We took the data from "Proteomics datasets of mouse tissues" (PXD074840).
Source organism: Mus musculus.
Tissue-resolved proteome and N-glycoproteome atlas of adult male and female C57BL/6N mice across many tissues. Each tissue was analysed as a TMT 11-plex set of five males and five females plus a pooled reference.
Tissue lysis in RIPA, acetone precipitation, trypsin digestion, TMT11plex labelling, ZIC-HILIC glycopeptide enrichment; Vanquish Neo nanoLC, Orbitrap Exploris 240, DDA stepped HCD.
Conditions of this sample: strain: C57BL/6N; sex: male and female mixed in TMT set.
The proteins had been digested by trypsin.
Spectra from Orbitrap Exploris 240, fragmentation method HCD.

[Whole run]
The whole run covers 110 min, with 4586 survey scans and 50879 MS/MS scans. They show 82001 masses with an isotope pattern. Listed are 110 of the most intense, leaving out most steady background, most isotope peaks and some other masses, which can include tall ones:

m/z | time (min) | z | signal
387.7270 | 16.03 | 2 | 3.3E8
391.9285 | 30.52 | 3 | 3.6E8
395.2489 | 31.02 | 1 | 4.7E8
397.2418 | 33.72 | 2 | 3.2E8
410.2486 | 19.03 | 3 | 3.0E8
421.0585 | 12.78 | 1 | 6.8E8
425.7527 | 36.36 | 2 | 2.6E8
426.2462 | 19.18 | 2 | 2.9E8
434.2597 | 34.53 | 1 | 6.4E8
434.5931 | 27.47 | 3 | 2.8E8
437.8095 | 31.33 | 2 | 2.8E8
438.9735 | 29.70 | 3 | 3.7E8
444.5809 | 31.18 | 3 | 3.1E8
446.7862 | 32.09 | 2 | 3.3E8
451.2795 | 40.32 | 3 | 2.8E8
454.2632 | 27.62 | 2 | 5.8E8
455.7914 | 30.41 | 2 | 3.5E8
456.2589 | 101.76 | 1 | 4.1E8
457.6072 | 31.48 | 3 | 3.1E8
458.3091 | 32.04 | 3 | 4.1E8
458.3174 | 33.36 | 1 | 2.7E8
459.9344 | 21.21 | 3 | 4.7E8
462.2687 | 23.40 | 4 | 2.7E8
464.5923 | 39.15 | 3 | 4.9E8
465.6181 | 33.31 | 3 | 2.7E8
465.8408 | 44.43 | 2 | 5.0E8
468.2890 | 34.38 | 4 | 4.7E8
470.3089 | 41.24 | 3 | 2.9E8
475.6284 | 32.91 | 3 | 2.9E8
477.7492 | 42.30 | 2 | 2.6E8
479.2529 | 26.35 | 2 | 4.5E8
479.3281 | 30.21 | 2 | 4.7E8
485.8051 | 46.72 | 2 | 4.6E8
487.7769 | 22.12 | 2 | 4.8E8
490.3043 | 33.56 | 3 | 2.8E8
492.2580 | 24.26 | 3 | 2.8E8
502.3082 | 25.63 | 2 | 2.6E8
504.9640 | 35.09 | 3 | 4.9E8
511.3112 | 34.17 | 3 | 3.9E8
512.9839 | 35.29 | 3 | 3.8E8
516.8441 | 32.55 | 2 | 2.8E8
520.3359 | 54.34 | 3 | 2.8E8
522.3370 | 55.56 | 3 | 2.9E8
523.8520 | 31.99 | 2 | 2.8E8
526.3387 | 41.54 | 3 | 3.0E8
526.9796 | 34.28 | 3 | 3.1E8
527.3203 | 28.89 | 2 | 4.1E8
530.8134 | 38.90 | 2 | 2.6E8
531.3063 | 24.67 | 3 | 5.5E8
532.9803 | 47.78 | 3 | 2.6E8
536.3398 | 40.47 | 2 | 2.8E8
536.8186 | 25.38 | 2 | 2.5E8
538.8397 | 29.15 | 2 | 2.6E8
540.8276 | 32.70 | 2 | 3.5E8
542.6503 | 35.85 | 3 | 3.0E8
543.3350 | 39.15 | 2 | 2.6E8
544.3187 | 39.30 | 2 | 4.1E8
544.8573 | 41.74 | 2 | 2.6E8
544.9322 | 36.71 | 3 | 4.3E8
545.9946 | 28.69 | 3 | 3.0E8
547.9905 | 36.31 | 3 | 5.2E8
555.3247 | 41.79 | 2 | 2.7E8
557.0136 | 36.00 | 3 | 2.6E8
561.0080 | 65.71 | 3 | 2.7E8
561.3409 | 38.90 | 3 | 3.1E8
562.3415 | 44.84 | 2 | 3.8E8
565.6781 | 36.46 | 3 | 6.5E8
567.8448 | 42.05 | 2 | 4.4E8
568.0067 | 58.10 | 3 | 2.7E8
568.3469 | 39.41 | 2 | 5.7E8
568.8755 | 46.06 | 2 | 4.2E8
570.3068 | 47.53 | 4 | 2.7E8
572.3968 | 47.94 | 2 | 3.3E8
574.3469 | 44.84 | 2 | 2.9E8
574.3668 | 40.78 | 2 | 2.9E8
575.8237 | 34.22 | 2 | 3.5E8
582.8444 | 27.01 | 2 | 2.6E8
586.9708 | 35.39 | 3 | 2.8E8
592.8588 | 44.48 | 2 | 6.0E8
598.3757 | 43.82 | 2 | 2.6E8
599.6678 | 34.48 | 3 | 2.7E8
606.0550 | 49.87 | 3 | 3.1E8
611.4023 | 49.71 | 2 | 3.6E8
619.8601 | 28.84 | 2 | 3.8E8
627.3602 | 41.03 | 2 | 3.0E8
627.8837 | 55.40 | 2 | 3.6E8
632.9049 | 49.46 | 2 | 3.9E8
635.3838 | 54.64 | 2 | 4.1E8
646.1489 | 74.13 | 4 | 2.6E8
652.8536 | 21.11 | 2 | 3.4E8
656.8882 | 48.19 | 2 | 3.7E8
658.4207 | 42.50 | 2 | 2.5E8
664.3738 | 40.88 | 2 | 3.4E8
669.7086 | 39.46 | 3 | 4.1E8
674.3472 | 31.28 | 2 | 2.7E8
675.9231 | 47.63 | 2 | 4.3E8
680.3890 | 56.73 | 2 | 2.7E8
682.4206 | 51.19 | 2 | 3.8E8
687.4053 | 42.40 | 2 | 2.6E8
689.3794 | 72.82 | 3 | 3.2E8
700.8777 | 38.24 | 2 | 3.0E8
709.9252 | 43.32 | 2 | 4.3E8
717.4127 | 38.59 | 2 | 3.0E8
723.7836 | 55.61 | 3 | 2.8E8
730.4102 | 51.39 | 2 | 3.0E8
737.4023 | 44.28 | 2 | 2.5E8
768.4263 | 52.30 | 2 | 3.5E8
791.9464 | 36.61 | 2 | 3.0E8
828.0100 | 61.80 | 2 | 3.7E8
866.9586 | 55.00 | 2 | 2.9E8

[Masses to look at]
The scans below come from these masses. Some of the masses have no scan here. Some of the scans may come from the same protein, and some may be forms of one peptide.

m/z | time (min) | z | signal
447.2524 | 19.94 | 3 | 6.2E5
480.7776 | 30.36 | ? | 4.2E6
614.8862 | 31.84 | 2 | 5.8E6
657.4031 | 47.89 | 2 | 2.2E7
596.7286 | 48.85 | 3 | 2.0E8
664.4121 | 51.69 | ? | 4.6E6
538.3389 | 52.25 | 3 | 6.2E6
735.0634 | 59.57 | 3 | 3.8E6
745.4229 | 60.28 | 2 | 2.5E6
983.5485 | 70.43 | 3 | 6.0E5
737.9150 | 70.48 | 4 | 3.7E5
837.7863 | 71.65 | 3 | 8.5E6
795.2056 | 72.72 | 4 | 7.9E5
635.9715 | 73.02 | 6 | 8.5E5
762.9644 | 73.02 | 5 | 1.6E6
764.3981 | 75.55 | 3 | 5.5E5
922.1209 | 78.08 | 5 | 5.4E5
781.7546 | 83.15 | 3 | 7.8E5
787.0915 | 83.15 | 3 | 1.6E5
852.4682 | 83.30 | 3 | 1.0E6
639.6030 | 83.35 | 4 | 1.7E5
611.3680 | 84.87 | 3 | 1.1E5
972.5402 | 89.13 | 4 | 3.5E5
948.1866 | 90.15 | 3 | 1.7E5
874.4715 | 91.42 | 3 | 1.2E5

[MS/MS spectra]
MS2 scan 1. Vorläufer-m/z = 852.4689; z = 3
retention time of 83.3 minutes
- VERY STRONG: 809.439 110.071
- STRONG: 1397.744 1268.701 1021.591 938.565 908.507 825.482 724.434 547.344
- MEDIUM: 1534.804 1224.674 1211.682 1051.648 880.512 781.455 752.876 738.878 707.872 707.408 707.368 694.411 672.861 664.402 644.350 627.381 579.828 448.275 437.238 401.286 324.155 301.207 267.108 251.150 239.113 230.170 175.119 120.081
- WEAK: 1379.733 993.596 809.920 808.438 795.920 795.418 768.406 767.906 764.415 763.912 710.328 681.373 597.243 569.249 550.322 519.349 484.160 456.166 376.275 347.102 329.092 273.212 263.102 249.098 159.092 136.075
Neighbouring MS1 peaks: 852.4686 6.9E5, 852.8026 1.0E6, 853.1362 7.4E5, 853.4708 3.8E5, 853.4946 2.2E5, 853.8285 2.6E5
Leading candidate: [+229.1629]-AFVFDVLHEGC[+57.0215]LITPPELLR
Est. probability: 99%
Ions assigned: 110.071 (immonium H) | 809.439 (b5) | 908.507 (b6) | 1021.591 (b7) | 724.434 (y6) | 1268.701 (y11) | 825.482 (y7) | 1397.744 (y12) | 938.565 (y8) | 547.344 (b3) | 175.119 (y1) | 644.350 (b9 2+) | 752.876 (b11 2+) | 1051.648 (y9) | 707.408 (y6-NH3) | 579.828 (b8 2+) | 448.275 (b2) | 230.170 (whole tag) | 267.108 (int(HE)) | 672.861 (b10 2+) | 120.081 (immonium F) | 1211.682 (y10) | 401.286 (y3) | 694.411 (b4) | 301.207 (b1) | 1534.804 (y13) | 627.381 (y5) | 324.155 (int(PPE)) | 437.238 (int(PPEL)) | 880.512 (a6) | 239.113 (int(HE-CO)) | 251.150 (int(LH)) | 263.102 (int(FD)) | 484.160 (int(HEGC[+57.0215])) | 768.406 (y13 2+ iso1) | 767.906 (y13 2+) | 550.322 (int(PPELL)) | 1379.733 (y12-H2O) | 993.596 (a7) | 249.098 (int(HE-H2O)) | 273.212 (a1) | 347.102 (int(EGC[+57.0215])) | 519.349 (a3) | 329.092 (int(EGC[+57.0215]-H2O))

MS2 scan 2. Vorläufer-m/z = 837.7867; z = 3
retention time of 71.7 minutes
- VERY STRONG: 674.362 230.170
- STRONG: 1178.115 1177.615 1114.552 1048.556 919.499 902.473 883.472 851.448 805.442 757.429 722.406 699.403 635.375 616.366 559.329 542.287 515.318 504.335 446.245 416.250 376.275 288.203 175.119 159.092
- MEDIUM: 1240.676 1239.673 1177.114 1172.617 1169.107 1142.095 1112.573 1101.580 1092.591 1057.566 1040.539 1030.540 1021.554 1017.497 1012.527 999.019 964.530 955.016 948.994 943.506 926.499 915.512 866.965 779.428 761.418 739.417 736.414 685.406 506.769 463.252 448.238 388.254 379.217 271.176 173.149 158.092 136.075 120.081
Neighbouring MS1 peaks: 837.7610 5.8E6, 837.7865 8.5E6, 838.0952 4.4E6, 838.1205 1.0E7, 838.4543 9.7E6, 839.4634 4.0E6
Leading candidate: [+229.1629]-WVTYFNK[+229.1629]PDIDAWELR
Est. probability: 99%
Ions assigned: 230.170 (whole tag) | 674.362 (y5) | 159.092 (immonium W) | 288.203 (y2) | 1114.552 (y9) | 902.473 (y7) | 416.250 (b1) | 919.499 (b11 2+) | 175.119 (y1) | 805.442 (b9 2+) | 515.318 (b2) | 616.366 (b3) | 699.403 (b7 2+) | 1048.556 (y15 2+) | 388.254 (a1) | 779.428 (b4) | 1040.539 (b6) | 955.016 (b12 2+) | 739.417 (b8-NH3 2+) | 999.019 (y14 2+) | 736.414 (y10 2+) | 926.499 (b5) | 271.176 (y2-NH3) | 1112.573 (b14 2+) | 120.081 (immonium F) | 158.092 (y1-NH3) | 136.075 (immonium Y) | 866.965 (y12 2+) | 761.418 (b4-H2O) | 1017.497 (y8)
Looks chimeric with: [+229.1629]-TDLPTWSAAMDAGLESMQK[+229.1629] (3+, m/z 837.43): 376.275 (y1) | 446.245 (b2) | 504.335 (y2) | 559.329 (b3) | 635.375 (y3) | 722.406 (y4) | 757.429 (b5) | 851.448 (y5) | 943.506 (b6) | 964.530 (y6) | 1021.554 (y7) | 1030.540 (b7) | 1092.591 (y8) | 1101.580 (b8) | 1172.617 (b9)

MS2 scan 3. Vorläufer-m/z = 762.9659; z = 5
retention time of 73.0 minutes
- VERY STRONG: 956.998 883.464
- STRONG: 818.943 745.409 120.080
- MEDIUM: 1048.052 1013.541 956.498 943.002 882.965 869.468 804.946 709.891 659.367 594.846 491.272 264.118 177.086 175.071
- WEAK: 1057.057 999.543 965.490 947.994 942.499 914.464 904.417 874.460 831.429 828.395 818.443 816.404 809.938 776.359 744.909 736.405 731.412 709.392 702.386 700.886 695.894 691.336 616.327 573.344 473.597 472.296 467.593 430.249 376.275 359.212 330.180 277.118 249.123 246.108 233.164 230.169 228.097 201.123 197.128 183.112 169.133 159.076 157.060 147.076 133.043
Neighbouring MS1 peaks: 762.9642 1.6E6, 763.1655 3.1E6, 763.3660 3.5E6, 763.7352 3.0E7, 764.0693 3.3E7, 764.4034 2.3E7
Leading candidate: [+229.1629]-AEWC[+57.0215]QIFDGTDAC[+57.0215]VTPVLTFEEALHHQHNR
Est. probability: 90%
Ions assigned: 120.080 (immonium F) | 904.417 (b5) | 914.464 (y15 2+) | 691.336 (y5) | 616.327 (b3) | 230.169 (whole tag) | 776.359 (b4) | 430.249 (b2) | 828.395 (y6) | 133.043 (immonium C(cam)) | 816.404 (y13 2+)
Looks chimeric with: [+229.1629]-ELTEEK[+229.1629]ETAFEFLSSA (3+, m/z 763.73): 177.086 (y2) | 264.118 (y3) | 472.296 (b2) | 573.344 (b3) | 702.386 (b4) | 831.429 (b5)

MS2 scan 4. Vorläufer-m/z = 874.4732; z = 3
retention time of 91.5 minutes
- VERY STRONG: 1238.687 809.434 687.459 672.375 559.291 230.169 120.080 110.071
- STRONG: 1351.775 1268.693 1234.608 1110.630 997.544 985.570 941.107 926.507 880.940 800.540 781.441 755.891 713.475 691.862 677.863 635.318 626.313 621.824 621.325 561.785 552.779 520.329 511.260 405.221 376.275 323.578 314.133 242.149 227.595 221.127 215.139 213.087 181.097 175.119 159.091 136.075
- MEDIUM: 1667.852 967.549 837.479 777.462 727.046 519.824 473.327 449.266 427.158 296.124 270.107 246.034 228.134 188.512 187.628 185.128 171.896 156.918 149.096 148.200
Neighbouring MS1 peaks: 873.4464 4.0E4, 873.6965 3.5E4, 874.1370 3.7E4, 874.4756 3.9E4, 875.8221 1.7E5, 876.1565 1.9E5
Leading candidate: [+229.1629]-EEALHPDTFIQLALQLAYYR isolated at M+1
Est. probability: 99%
Ions assigned: 120.080 (immonium F) | 110.071 (immonium H) | 672.375 (b4) | 230.169 (whole tag) | 809.434 (b5) | 559.291 (b3) | 1238.687 (y10) | 997.544 (y8) | 511.260 (b7 2+) | 1110.630 (y9) | 561.785 (b8 2+) | 552.779 (b8-H2O 2+) | 1351.775 (y11) | 136.075 (immonium Y) | 781.441 (a5) | 626.313 (b9-H2O 2+) | 314.133 (int(PDT)) | 213.087 (int(PD)) | 755.891 (b11 2+) | 691.862 (b10 2+) | 635.318 (b9 2+) | 926.507 (y7) | 242.149 (int(IQ)) | 405.221 (b5 2+) | 175.119 (y1) | 296.124 (int(PDT-H2O)) | 185.128 (int(AL))

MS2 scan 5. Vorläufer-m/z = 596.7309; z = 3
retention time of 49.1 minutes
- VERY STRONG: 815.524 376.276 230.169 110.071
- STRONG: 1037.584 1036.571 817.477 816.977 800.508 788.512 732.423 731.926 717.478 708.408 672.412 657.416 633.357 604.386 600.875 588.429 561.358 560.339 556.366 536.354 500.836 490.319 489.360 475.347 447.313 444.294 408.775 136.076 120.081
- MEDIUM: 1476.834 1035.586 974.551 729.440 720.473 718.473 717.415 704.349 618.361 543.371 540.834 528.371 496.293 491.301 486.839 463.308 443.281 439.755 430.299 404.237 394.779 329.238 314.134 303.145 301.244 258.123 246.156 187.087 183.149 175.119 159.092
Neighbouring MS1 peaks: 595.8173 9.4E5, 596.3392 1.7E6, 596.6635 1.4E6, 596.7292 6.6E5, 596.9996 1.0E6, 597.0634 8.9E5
Leading candidate: [+229.1629]-GK[+229.1629]RSLALDLK[+229.1629]
Est. probability: 75%
Ions assigned: 376.276 (y1) | 230.169 (whole tag) | 489.360 (y2) | 444.294 (b4 2+) | 536.354 (b6 2+) | 500.836 (b5 2+) | 604.386 (y3) | 788.512 (y5)

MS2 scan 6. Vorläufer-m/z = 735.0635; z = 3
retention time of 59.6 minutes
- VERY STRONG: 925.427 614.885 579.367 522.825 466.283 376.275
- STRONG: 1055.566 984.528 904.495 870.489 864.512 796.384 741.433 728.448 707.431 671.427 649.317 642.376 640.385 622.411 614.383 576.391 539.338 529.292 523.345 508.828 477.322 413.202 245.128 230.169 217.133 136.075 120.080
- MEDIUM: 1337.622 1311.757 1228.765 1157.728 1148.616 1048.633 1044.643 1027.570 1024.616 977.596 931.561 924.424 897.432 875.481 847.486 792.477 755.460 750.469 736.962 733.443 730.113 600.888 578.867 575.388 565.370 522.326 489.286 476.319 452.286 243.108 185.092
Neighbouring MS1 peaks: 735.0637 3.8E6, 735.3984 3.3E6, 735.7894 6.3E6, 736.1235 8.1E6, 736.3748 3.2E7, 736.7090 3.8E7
Leading candidate: [+229.1629]-GQNILDGGAPFYTTYK[+229.1629]
Est. probability: 99%
Ions assigned: 376.275 (y1) | 230.169 (whole tag) | 642.376 (b4) | 136.075 (immonium Y) | 1055.566 (b9) | 741.433 (y4) | 539.338 (y2) | 529.292 (b3) | 984.528 (b8) | 870.489 (b6) | 120.080 (immonium F) | 640.385 (y3) | 904.495 (y5) | 614.383 (a4) | 1027.570 (a9) | 1148.616 (y7) | 755.460 (b5)
Looks chimeric with: [+229.1629]-SK[+229.1629]QEILAINQVFK[+229.1629] (3+, m/z 735.79): 523.345 (y2) | 622.411 (y3) | 750.469 (y4) | 864.512 (y5) | 931.561 (b4) | 977.596 (y6) | 1044.643 (b5) | 1048.633 (y7) | 1157.728 (b6) | 1228.765 (b7)

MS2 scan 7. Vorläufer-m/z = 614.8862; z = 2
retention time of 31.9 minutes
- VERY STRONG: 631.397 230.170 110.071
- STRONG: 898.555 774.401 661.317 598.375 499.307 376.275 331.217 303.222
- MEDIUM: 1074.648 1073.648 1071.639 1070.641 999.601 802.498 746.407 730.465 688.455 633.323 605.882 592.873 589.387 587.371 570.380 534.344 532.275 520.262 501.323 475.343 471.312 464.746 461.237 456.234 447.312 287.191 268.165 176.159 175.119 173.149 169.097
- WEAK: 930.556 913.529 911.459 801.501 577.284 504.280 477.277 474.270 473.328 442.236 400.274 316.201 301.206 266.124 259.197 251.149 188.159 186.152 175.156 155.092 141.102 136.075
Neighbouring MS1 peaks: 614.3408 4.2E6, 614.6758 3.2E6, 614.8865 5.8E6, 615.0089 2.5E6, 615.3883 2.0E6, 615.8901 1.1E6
Leading candidate: [+229.1629]-TPAVPSAK[+229.1629]
Est. probability: 99%
Ions assigned: 631.397 (y4) | 230.170 (whole tag) | 898.555 (y7) | 331.217 (b1) | 376.275 (y1) | 598.375 (b4) | 303.222 (a1) | 499.307 (b3) | 570.380 (a4) | 169.097 (int(PA)) | 730.465 (y5) | 447.312 (y2) | 471.312 (a3) | 268.165 (int(PAV)) | 605.882 (precursor-H2O 2+) | 534.344 (y3) | 801.501 (y6) | 316.201 (y4 2+) | 400.274 (a2) | 141.102 (int(PA-CO))

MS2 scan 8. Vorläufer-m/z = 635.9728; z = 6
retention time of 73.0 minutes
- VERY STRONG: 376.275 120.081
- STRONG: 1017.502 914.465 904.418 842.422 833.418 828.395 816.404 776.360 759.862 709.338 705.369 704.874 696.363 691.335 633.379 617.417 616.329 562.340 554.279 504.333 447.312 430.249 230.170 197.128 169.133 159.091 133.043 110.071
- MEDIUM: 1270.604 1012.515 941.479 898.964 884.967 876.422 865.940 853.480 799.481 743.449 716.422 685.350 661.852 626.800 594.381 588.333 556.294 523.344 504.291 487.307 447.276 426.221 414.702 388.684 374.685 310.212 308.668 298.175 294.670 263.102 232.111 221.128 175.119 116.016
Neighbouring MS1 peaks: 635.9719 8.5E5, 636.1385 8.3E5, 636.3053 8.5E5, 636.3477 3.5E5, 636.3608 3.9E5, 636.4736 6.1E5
The same neutral mass as scan 3, in a different charge state and at about the same time. Recurring here: scan 3's b2, b3, b4, b5, y5, y6, y13 2+ and y15 2+.
Leading candidate: [+229.1629]-AEWC[+57.0215]QIFDGTDAC[+57.0215]VTPVLTFEEALHHQHNR
Est. probability: 99%
Ions assigned: 120.081 (immonium F) | 691.335 (y5) | 904.418 (b5) | 169.133 (int(PV-CO)) | 430.249 (b2) | 616.329 (b3) | 816.404 (y13 2+) | 197.128 (int(PV)) | 133.043 (immonium C(cam)) | 828.395 (y6) | 759.862 (y12 2+) | 110.071 (immonium H) | 776.360 (b4) | 554.279 (y4) | 230.170 (whole tag) | 914.465 (y15 2+) | 709.338 (y11 2+) | 1017.502 (b6) | 159.091 (immonium W) | 426.221 (y3) | 941.479 (y7) | 175.119 (y1) | 263.102 (int(FD)) | 865.940 (y14 2+) | 588.333 (a3) | 1270.604 (y10) | 298.175 (int(VTP)) | 310.212 (int(PVL)) | 1012.515 (y8) | 626.800 (y10-H2O 2+) | 414.702 (y6 2+) | 876.422 (a5)

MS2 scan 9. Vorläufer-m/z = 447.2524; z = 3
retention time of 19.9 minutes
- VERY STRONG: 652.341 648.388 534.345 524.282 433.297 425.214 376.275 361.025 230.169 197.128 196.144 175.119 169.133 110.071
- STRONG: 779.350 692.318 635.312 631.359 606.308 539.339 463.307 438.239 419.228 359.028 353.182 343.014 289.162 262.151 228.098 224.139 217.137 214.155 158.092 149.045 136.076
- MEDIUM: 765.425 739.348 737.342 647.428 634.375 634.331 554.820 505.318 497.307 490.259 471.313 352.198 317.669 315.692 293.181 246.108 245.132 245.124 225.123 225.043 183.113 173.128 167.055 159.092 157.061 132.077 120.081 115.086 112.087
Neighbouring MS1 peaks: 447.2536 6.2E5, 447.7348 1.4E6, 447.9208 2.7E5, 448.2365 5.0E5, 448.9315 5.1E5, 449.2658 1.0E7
Leading candidate: [+229.1629]-QIYHHVTGR
Est. probability: 45%
Ions assigned: 110.071 (immonium H) | 175.119 (y1) | 230.169 (whole tag) | 136.076 (immonium Y) | 158.092 (y1-NH3) | 112.087 (immonium R-NH3) | 634.375 (b3) | 471.313 (b2)

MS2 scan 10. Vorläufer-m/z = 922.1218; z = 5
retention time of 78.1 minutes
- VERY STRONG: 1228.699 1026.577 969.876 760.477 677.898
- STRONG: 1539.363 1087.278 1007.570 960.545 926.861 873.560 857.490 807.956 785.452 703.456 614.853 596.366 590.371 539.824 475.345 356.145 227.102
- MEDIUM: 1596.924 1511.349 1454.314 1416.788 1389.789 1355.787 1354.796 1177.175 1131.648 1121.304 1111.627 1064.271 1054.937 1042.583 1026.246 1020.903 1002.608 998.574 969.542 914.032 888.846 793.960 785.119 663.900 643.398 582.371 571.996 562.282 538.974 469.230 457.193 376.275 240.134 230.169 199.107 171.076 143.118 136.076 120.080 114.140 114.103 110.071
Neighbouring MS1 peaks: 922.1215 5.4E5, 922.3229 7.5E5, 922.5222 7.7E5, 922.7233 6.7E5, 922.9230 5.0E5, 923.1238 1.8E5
Leading candidate: [+229.1629]-AGPHK[+229.1629]EIYPYVIQELRPTLNELGISTPEELGLDK[+229.1629]V
Est. probability: 99%
Ions assigned: 1026.577 (b23 3+) | 760.477 (y5) | 969.876 (b21 3+) | 677.898 (b8 2+) | 1228.699 (y9) | 596.366 (b7 2+) | 475.345 (y2) | 590.371 (y3) | 356.145 (int(PEE)) | 227.102 (int(PE)) | 1007.570 (b22 3+) | 873.560 (y6) | 857.490 (b11 2+) | 703.456 (y4) | 614.853 (y9 2+) | 926.861 (b20 3+) | 785.452 (b16 3+ iso1) | 1539.363 (b23 2+) | 539.824 (b6 2+) | 807.956 (b10 2+) | 230.169 (whole tag) | 199.107 (int(PT)) | 1002.608 (y7) | 914.032 (b12 2+) | 571.996 (b11 3+) | 1064.271 (b24 3+) | 643.398 (int(GLDK[+229.1629])) | 1177.175 (b16 2+) | 888.846 (b19 3+) | 1042.583 (b14 2+) | 1454.314 (b21 2+) | 538.974 (b10 3+) | 1131.648 (y8) | 785.119 (b16 3+) | 1389.789 (b20 2+) | 969.542 (b13-NH3 2+) | 110.071 (immonium H) | 469.230 (int(PEEL)) | 1354.796 (b8) | 136.076 (immonium Y) | 457.193 (int(TPEE)) | 1416.788 (y11)

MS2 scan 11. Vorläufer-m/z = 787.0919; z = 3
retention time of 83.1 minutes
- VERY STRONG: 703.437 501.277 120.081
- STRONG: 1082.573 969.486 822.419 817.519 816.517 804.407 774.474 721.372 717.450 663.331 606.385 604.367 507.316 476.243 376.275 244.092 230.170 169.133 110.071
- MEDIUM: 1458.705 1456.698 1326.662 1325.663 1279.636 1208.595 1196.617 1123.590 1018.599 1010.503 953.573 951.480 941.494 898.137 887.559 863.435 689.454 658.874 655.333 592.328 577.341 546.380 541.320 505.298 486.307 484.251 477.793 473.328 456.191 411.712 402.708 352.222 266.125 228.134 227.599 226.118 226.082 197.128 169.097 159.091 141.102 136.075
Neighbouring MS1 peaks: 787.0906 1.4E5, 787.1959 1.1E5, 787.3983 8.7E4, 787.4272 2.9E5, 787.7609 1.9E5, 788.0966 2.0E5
Leading candidate: [+229.1629]-AGFSETFLNEM[+15.9949]IAPVMK[+229.1629]
Est. probability: 90%
Ions assigned: 703.437 (y4) | 120.081 (immonium F) | 507.316 (y2) | 969.486 (b7) | 376.275 (y1) | 774.474 (y5) | 822.419 (b6) | 230.170 (whole tag) | 1082.573 (b8) | 804.407 (b6-H2O) | 721.372 (b5) | 169.133 (int(PV-CO)) | 606.385 (y3) | 244.092 (int(NE)) | 169.097 (int(AP)) | 1326.662 (b10 iso1) | 887.559 (y6) | 352.222 (y4 2+) | 226.082 (int(NE-H2O)) | 1325.663 (b10) | 197.128 (int(PV)) | 228.134 (int(LN)) | 505.298 (b3) | 592.328 (b4) | 141.102 (int(AP-CO)) | 1196.617 (b9) | 951.480 (b7-H2O) | 941.494 (a7)

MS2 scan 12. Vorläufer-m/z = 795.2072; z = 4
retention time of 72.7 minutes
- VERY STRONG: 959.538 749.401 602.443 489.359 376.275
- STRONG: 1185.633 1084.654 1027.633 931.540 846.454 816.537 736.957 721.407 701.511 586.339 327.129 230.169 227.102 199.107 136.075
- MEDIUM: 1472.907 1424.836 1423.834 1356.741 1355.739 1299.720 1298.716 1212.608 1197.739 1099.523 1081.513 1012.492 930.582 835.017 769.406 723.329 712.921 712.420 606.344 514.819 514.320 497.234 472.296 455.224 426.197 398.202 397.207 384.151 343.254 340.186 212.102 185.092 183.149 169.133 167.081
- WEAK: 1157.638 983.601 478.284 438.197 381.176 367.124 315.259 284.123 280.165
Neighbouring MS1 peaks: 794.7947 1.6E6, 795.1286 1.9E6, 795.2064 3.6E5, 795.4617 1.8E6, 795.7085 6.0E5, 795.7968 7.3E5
Leading candidate: [+229.1629]-TFQYQDSLPSLPVPALEESLK[+229.1629]K[+229.1629]
Est. probability: 90%
Ions assigned: 376.275 (y1) | 136.075 (immonium Y) | 736.957 (y9 2+) | 230.169 (whole tag) | 606.344 (b3) | 835.017 (y11 2+) | 1099.523 (b7) | 769.406 (b4) | 1472.907 (y9) | 1081.513 (b7-H2O) | 1012.492 (b6) | 1212.608 (b8) | 983.601 (y14 2+) | 478.284 (b2)
Looks chimeric with: [+229.1629]-LENYPIPELGPNDVLLK[+229.1629] (3+, m/z 794.79): 472.296 (b2) | 489.359 (y2) | 586.339 (b3) | 602.443 (y3) | 701.511 (y4) | 749.401 (b4) | 816.537 (y5) | 846.454 (b5) | 930.582 (y6) | 959.538 (b6) | 1027.633 (y7) | 1084.654 (y8) | 1185.633 (b8) | 1197.739 (y9) | 1298.716 (b9) | 1355.739 (b10) | 1423.834 (y11)

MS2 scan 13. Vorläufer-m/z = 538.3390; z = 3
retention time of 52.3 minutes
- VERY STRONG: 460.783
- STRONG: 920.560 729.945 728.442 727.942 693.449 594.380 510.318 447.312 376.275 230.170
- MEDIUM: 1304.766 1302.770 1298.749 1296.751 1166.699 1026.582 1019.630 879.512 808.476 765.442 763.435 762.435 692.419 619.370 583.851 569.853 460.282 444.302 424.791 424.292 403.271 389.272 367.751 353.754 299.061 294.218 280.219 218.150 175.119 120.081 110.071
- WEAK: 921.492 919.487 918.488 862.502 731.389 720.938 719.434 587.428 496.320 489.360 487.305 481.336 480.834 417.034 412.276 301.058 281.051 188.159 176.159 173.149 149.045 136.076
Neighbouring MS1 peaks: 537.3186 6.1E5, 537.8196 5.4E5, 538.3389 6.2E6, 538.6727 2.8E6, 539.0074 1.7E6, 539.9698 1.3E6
Leading candidate: [+229.1629]-K[+229.1629]FADVFAK[+229.1629]
Est. probability: 99%
Ions assigned: 460.783 (b4 2+) | 230.170 (whole tag) | 693.449 (y4) | 594.380 (y3) | 447.312 (y2) | 376.275 (y1) | 510.318 (b5 2+) | 920.560 (b4) | 120.081 (immonium F) | 583.851 (b6 2+) | 808.476 (y5) | 1026.582 (y7) | 294.218 (b1 2+) | 879.512 (y6) | 403.271 (b3 2+) | 1019.630 (b5) | 367.751 (b2 2+) | 619.370 (b7 2+) | 1166.699 (b6) | 587.428 (b1)

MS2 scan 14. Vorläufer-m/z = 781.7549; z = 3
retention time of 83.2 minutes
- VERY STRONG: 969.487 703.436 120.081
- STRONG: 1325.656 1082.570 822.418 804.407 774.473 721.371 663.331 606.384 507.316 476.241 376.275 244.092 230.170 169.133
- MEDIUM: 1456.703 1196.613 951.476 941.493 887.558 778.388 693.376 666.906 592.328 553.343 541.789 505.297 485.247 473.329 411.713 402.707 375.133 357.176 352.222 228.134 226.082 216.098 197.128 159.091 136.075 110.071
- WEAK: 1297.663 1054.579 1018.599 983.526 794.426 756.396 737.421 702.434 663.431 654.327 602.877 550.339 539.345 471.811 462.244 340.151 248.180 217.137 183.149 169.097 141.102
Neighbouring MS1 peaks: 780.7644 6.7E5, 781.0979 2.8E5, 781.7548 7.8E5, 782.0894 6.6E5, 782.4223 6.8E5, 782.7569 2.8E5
Relative to scan 11, the neutral mass is about 16.01 Da lighter. The peaks in common include that scan's b10, y1, y2, y3, y4, y4 2+, y5 and y6.
Leading candidate: [+229.1629]-AGFSETFLNEMIAPVMK[+229.1629]
Est. probability: 99%
Ions assigned: 703.436 (y4) | 120.081 (immonium F) | 969.487 (b7) | 507.316 (y2) | 822.418 (b6) | 774.473 (y5) | 1082.570 (b8) | 376.275 (y1) | 804.407 (b6-H2O) | 230.170 (whole tag) | 721.371 (b5) | 244.092 (int(NE)) | 606.384 (y3) | 1325.656 (b10) | 169.133 (int(PV-CO)) | 887.558 (y6) | 1196.613 (b9) | 226.082 (int(NE-H2O)) | 951.476 (b7-H2O) | 505.297 (b3) | 352.222 (y4 2+) | 228.134 (int(LN)) | 197.128 (int(PV)) | 941.493 (a7) | 357.176 (int(LNE)) | 592.328 (b4) | 1456.703 (b11) | 375.133 (int(NEM)) | 693.376 (a5) | 216.098 (int(NE-CO)) | 1297.663 (a10) | 169.097 (int(AP)) | 141.102 (int(AP-CO)) | 1018.599 (y7) | 794.426 (a6) | 1054.579 (a8)

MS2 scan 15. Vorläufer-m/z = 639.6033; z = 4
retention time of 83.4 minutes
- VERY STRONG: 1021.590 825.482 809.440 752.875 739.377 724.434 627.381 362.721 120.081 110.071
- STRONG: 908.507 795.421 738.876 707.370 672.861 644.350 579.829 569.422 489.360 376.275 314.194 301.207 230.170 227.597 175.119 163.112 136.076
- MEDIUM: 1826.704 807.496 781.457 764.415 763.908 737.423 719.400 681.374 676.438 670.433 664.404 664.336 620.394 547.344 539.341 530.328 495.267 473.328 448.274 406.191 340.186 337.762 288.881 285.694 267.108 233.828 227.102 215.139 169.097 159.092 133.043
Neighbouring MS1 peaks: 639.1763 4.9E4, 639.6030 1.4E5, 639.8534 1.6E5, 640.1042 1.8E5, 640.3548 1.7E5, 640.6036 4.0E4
Same neutral mass as scan 1, in a different charge state and at about the same time. Shared peaks include that scan's b8 2+, b9 2+, b10 2+, b11 2+, y1, y5, y6 and y7.
Leading candidate: [+229.1629]-AFVFDVLHEGC[+57.0215]LITPPELLR
Est. probability: 99%
Ions assigned: 724.434 (y6) | 110.071 (immonium H) | 1021.590 (b7) | 627.381 (y5) | 752.875 (b11 2+) | 362.721 (y6 2+) | 120.081 (immonium F) | 809.440 (b5) | 825.482 (y7) | 908.507 (b6) | 644.350 (b9 2+) | 579.829 (b8 2+) | 672.861 (b10 2+) | 230.170 (whole tag) | 175.119 (y1) | 314.194 (y5 2+) | 301.207 (b1) | 227.102 (int(PE)) | 530.328 (y4) | 267.108 (int(HE)) | 133.043 (immonium C(cam)) | 448.274 (b2) | 547.344 (b3) | 215.139 (int(IT)) | 340.186 (int(PEL))

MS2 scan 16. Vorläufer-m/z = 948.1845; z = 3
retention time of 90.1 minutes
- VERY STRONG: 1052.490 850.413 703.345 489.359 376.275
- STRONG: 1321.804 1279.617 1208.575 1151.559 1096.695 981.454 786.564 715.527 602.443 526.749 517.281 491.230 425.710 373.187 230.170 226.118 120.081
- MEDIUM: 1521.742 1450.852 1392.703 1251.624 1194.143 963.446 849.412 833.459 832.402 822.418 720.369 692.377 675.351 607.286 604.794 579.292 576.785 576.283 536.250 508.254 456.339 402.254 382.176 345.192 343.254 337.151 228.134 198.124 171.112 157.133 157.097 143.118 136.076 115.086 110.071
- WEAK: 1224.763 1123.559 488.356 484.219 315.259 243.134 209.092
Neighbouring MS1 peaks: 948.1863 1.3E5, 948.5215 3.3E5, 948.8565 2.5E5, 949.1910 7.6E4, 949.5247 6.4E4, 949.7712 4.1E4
Leading candidate: [+229.1629]-TADGEFMAVGAIEPQFYALLLK[+229.1629]
Est. probability: 99%
Ions assigned: 850.413 (b6) | 1052.490 (b8) | 703.345 (b5) | 489.359 (y2) | 376.275 (y1) | 602.443 (y3) | 120.081 (immonium F) | 981.454 (b7) | 226.118 (int(PQ)) | 1321.804 (y9) | 715.527 (y4) | 786.564 (y5) | 373.187 (int(PQF)) | 1279.617 (b11) | 230.170 (whole tag) | 517.281 (b3) | 1151.559 (b9) | 1096.695 (y7) | 1208.575 (b10) | 1521.742 (b13) | 720.369 (int(PQFYAL)) | 607.286 (int(PQFYA)) | 536.250 (int(PQFY)) | 1392.703 (b12) | 198.124 (int(PQ-CO)) | 136.076 (immonium Y) | 822.418 (a6) | 228.134 (int(AVG)) | 832.402 (b6-H2O) | 382.176 (int(FYA)) | 1450.852 (y10) | 157.097 (int(VG)) | 143.118 (int(AV-CO)) | 402.254 (b2) | 675.351 (a5) | 1251.624 (a11) | 171.112 (int(AV)) | 963.446 (b7-H2O) | 243.134 (int(IE)) | 1224.763 (y8) | 1123.559 (a9)

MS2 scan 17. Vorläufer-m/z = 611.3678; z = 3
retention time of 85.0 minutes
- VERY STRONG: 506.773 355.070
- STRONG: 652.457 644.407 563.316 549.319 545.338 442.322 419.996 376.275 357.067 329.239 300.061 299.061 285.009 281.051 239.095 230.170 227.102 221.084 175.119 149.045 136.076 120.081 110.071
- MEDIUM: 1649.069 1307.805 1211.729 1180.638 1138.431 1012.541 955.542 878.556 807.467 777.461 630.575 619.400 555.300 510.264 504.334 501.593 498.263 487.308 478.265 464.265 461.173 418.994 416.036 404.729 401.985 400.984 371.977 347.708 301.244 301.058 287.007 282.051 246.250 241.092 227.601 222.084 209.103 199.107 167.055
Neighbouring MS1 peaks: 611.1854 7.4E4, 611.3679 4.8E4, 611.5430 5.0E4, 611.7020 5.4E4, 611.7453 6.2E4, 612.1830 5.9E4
Leading candidate: [+229.1629]-VLPIPEFYVGSILR
Est. probability: 99%
Ions assigned: 442.322 (b2) | 652.457 (b4) | 230.170 (whole tag) | 136.076 (immonium Y) | 329.239 (b1) | 644.407 (y6) | 120.081 (immonium F) | 545.338 (y5) | 175.119 (y1) | 807.467 (y7) | 878.556 (b6) | 1180.638 (y10) | 301.244 (a1)

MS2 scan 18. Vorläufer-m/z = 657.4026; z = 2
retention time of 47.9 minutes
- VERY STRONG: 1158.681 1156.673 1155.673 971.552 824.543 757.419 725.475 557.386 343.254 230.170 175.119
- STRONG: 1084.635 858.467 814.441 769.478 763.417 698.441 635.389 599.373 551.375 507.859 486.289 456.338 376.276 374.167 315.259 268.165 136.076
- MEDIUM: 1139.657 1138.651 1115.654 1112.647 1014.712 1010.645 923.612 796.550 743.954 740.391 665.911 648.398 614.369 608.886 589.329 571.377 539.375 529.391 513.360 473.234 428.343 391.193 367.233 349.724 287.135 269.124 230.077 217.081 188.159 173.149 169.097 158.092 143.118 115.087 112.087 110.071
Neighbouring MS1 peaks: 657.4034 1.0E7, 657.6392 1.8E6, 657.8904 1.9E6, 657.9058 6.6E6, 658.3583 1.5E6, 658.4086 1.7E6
Leading candidate: [+229.1629]-LITPAVVSER
Est. probability: 99%
Ions assigned: 230.170 (whole tag) | 343.254 (b1) | 175.119 (y1) | 971.552 (y9) | 725.475 (b5) | 757.419 (y7) | 557.386 (b3) | 824.543 (b6) | 858.467 (y8) | 456.338 (b2) | 315.259 (a1) | 268.165 (int(PAV)) | 374.167 (y3-NH3) | 923.612 (b7) | 648.398 (precursor-H2O 2+) | 428.343 (a2) | 391.193 (y3) | 169.097 (int(PA)) | 158.092 (y1-NH3) | 740.391 (y7-NH3) | 796.550 (a6) | 112.087 (immonium R-NH3) | 367.233 (int(PAVV)) | 539.375 (b3-H2O) | 1010.645 (b8) | 217.081 (int(SE)) | 473.234 (y4-NH3) | 287.135 (y2-NH3) | 589.329 (y5) | 529.391 (a3)

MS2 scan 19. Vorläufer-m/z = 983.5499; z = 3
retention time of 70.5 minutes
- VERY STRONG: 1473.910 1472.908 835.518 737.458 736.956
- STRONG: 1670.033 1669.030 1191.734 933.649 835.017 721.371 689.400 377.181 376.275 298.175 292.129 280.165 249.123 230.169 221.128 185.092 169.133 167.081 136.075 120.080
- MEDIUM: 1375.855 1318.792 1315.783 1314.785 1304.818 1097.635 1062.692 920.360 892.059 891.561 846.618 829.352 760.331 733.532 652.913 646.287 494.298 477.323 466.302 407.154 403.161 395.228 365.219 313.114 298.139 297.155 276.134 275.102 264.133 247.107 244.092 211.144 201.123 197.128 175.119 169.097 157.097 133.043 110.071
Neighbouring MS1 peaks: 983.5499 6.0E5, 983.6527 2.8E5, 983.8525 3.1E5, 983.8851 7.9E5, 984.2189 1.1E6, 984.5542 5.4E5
Relative to scan 12, this peptide measures about 229.17 Da lighter. The peaks in common include that scan's y1, y9, y9 2+ and y11 2+. Moved by the same mass: scan 12's b3 to 377.181.
Leading candidate: TFQYQDSLPSLPVPALEESLK[+229.1629]K[+229.1629]
Est. probability: 99%
Ions assigned: 737.458 (y9 2+ iso1) | 736.956 (y9 2+) | 1473.910 (y9 iso1) | 1472.908 (y9) | 835.518 (y11 2+ iso1) | 835.017 (y11 2+) | 280.165 (int(SLP-H2O)) | 1670.033 (y11 iso1) | 230.169 (whole tag) | 376.275 (y1) | 221.128 (a2) | 298.175 (int(SLP)) | 1669.030 (y11) | 377.181 (b3) | 136.075 (immonium Y) | 933.649 (y4) | 249.123 (b2) | 120.080 (immonium F) | 1191.734 (y6) | 1062.692 (y5) | 395.228 (int(PSLP)) | 733.532 (y2) | 1304.818 (y7) | 494.298 (int(PSLPV)) | 365.219 (int(PVPA)) | 407.154 (int(YQD)) | 652.913 (y7 2+) | 846.618 (y3) | 891.561 (y12 2+) | 1375.855 (y8)

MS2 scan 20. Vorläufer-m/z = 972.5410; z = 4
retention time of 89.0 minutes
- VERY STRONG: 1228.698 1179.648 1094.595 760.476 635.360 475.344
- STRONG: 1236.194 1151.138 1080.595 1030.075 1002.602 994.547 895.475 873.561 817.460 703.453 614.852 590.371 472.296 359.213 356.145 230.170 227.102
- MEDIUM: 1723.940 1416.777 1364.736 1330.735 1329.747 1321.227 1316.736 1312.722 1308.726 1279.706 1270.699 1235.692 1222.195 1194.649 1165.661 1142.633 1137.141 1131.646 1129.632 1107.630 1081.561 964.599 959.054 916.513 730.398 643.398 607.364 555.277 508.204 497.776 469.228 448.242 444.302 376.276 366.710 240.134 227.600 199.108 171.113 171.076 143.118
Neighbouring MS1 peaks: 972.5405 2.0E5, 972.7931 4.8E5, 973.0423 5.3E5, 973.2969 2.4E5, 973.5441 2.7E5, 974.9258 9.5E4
Compared with scan 10, the neutral mass is about 719.44 Da lighter. Recurring here: that scan's y4, y5, y6, y7, y8, y9, y9 2+ and y11. Moved by the same mass, divided by the ion's charge: scan 10's b8 to 635.360 (b3 here), b16 2+ to 817.460 (b11 2+ here), b20 2+ to 1030.075 (b15 2+ here), b21 2+ to 1094.595 (b16 2+ here), b23 2+ to 1179.648 (b18 2+ here).
Leading candidate: [+229.1629]-EIYPYVIQELRPTLNELGISTPEELGLDK[+229.1629]V
Est. probability: 99%
Ions assigned: 760.476 (y5) | 1179.648 (b18 2+) | 1228.698 (y9) | 1094.595 (b16 2+) | 635.360 (b3) | 475.344 (y2) | 817.460 (b11 2+) | 590.371 (y3) | 994.547 (b6) | 227.102 (int(PE)) | 895.475 (b5) | 356.145 (int(PEE)) | 230.170 (whole tag) | 472.296 (b2) | 873.561 (y6) | 359.213 (b1) | 1151.138 (b17 2+) | 1002.602 (y7) | 1030.075 (b15 2+) | 703.453 (y4) | 1236.194 (b19 2+) | 614.852 (y9 2+) | 1416.777 (y11) | 1279.706 (b20 2+) | 1107.630 (b7) | 199.108 (int(PT)) | 1131.646 (y8) | 1321.227 (b21-H2O 2+) | 469.228 (int(PEEL)) | 916.513 (b13 2+) | 444.302 (a2) | 643.398 (int(GLDK[+229.1629])) | 1329.747 (y10) | 607.364 (a3) | 143.118 (int(LG-CO)) | 1270.699 (b20-H2O 2+) | 555.277 (int(PTLNE)) | 1235.692 (b8) | 171.113 (int(LG)) | 1312.722 (y10-NH3) | 1364.736 (b9) | 1142.633 (b17-NH3 2+)

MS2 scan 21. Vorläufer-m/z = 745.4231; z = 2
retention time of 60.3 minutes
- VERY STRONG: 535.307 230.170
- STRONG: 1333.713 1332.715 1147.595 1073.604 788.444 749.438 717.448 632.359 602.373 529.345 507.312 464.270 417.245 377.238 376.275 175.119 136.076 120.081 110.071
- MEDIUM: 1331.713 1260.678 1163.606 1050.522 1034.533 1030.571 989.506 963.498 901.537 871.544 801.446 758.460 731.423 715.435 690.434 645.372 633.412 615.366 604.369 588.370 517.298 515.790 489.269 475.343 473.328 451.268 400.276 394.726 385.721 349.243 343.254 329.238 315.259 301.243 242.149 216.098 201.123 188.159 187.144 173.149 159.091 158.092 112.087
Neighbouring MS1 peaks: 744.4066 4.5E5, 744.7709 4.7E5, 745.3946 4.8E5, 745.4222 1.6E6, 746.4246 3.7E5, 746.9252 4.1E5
Leading candidate: [+229.1629]-IGASSLLSDIER
Est. probability: 99%
Ions assigned: 230.170 (whole tag) | 175.119 (y1) | 417.245 (y3) | 1073.604 (b9) | 1147.595 (y11) | 343.254 (b1) | 758.460 (b6) | 315.259 (a1) | 645.372 (b5) | 400.276 (b2) | 112.087 (immonium R-NH3) | 871.544 (b7) | 158.092 (y1-NH3)
Looks chimeric with: [+229.1629]-VC[+57.0215]LIGC[+57.0215]GFSTGYGSAVK[+229.1629] (3+, m/z 745.39): 376.275 (y1) | 475.343 (y2) | 489.269 (b2) | 633.412 (y4) | 690.434 (y5) | 715.435 (b4) | 989.506 (b7)

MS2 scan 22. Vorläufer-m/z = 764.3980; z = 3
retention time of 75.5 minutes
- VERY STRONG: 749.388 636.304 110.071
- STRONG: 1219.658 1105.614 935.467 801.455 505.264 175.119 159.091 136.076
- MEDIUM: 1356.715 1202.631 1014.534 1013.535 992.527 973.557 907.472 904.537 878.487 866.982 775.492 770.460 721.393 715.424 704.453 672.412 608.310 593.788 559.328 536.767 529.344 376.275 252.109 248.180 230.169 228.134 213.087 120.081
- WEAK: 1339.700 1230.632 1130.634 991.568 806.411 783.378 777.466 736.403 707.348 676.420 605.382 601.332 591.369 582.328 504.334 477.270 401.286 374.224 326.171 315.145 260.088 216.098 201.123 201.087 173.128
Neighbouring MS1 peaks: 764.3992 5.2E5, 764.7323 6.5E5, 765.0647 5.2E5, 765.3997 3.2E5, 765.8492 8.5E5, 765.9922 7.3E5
Leading candidate: [+229.1629]-GSMMLWHNLNYWQLLR
Est. probability: 99%
Ions assigned: 110.071 (immonium H) | 749.388 (b5) | 636.304 (b4) | 159.091 (immonium W) | 935.467 (b6) | 1219.658 (y9) | 505.264 (b3) | 175.119 (y1) | 136.076 (immonium Y) | 1105.614 (y8) | 992.527 (y7) | 230.169 (whole tag) | 721.393 (a5) | 907.472 (a6) | 878.487 (y6) | 1356.715 (y10) | 252.109 (int(HN)) | 715.424 (y5) | 608.310 (a4) | 536.767 (b7 2+) | 593.788 (b8 2+) | 228.134 (int(NL)) | 1202.631 (y9-NH3) | 529.344 (y4) | 707.348 (b10 2+) | 477.270 (a3) | 374.224 (b2) | 401.286 (y3) | 1339.700 (y10-NH3) | 315.145 (int(WQ))

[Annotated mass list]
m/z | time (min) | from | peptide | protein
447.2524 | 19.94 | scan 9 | [+229.1629]-QIYHHVTGR (only a guess) | Dera, if the peptide is right
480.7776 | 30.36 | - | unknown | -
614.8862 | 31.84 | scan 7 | [+229.1629]-TPAVPSAK[+229.1629] | Amacr
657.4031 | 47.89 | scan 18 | [+229.1629]-LITPAVVSER | Rps25
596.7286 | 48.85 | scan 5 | [+229.1629]-GK[+229.1629]RSLALDLK[+229.1629] (uncertain) | Amacr, if the peptide is right
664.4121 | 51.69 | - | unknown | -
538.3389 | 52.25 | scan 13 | [+229.1629]-K[+229.1629]FADVFAK[+229.1629] | Amacr
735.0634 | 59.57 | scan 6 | [+229.1629]-GQNILDGGAPFYTTYK[+229.1629] | Amacr
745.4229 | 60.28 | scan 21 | [+229.1629]-IGASSLLSDIER | Dera
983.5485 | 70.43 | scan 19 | TFQYQDSLPSLPVPALEESLK[+229.1629]K[+229.1629] | Crot
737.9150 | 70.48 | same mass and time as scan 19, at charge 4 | TFQYQDSLPSLPVPALEESLK[+229.1629]K[+229.1629] | Crot
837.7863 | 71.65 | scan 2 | [+229.1629]-WVTYFNK[+229.1629]PDIDAWELR | Cox5a
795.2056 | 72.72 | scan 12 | [+229.1629]-TFQYQDSLPSLPVPALEESLK[+229.1629]K[+229.1629] | Crot
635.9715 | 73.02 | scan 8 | [+229.1629]-AEWC[+57.0215]QIFDGTDAC[+57.0215]VTPVLTFEEALHHQHNR | Amacr
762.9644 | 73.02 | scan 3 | [+229.1629]-AEWC[+57.0215]QIFDGTDAC[+57.0215]VTPVLTFEEALHHQHNR | Amacr
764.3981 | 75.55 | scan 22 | [+229.1629]-GSMMLWHNLNYWQLLR | Crot
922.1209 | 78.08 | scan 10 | [+229.1629]-AGPHK[+229.1629]EIYPYVIQELRPTLNELGISTPEELGLDK[+229.1629]V | Cox5a
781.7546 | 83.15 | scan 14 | [+229.1629]-AGFSETFLNEMIAPVMK[+229.1629] | Pcyox1
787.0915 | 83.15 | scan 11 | [+229.1629]-AGFSETFLNEM[+15.9949]IAPVMK[+229.1629] | Pcyox1
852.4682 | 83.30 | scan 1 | [+229.1629]-AFVFDVLHEGC[+57.0215]LITPPELLR | Crot
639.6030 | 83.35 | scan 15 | [+229.1629]-AFVFDVLHEGC[+57.0215]LITPPELLR | Crot
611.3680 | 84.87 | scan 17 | [+229.1629]-VLPIPEFYVGSILR | Mrpl19
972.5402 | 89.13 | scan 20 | [+229.1629]-EIYPYVIQELRPTLNELGISTPEELGLDK[+229.1629]V | Cox5a
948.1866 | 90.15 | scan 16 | [+229.1629]-TADGEFMAVGAIEPQFYALLLK[+229.1629] | Amacr
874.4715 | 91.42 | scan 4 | [+229.1629]-EEALHPDTFIQLALQLAYYR isolated at M+1 | Crot

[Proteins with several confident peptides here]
- Scans 1, 4, 12, 15, 19 and 22: 4 peptides of Peroxisomal carnitine O-octanoyltransferase (Crot, Q9DC50). These scans cover residues 13-34, 125-140, 200-219 and 411-430 of its 612 residues.
- Scans 2, 10 and 20: 3 peptides of Cytochrome c oxidase subunit 5A, mitochondrial (Cox5a, P12787). These scans cover residues 52-67 and 112-146 of its 146 residues.
- Scans 3, 6, 7, 8, 13 and 16: 5 peptides of Alpha-methylacyl-CoA racemase (Amacr, O09174). These scans cover residues 208-245, 269-276, 280-309 and 333-340 of its 381 residues. Scan 5 may belong here too.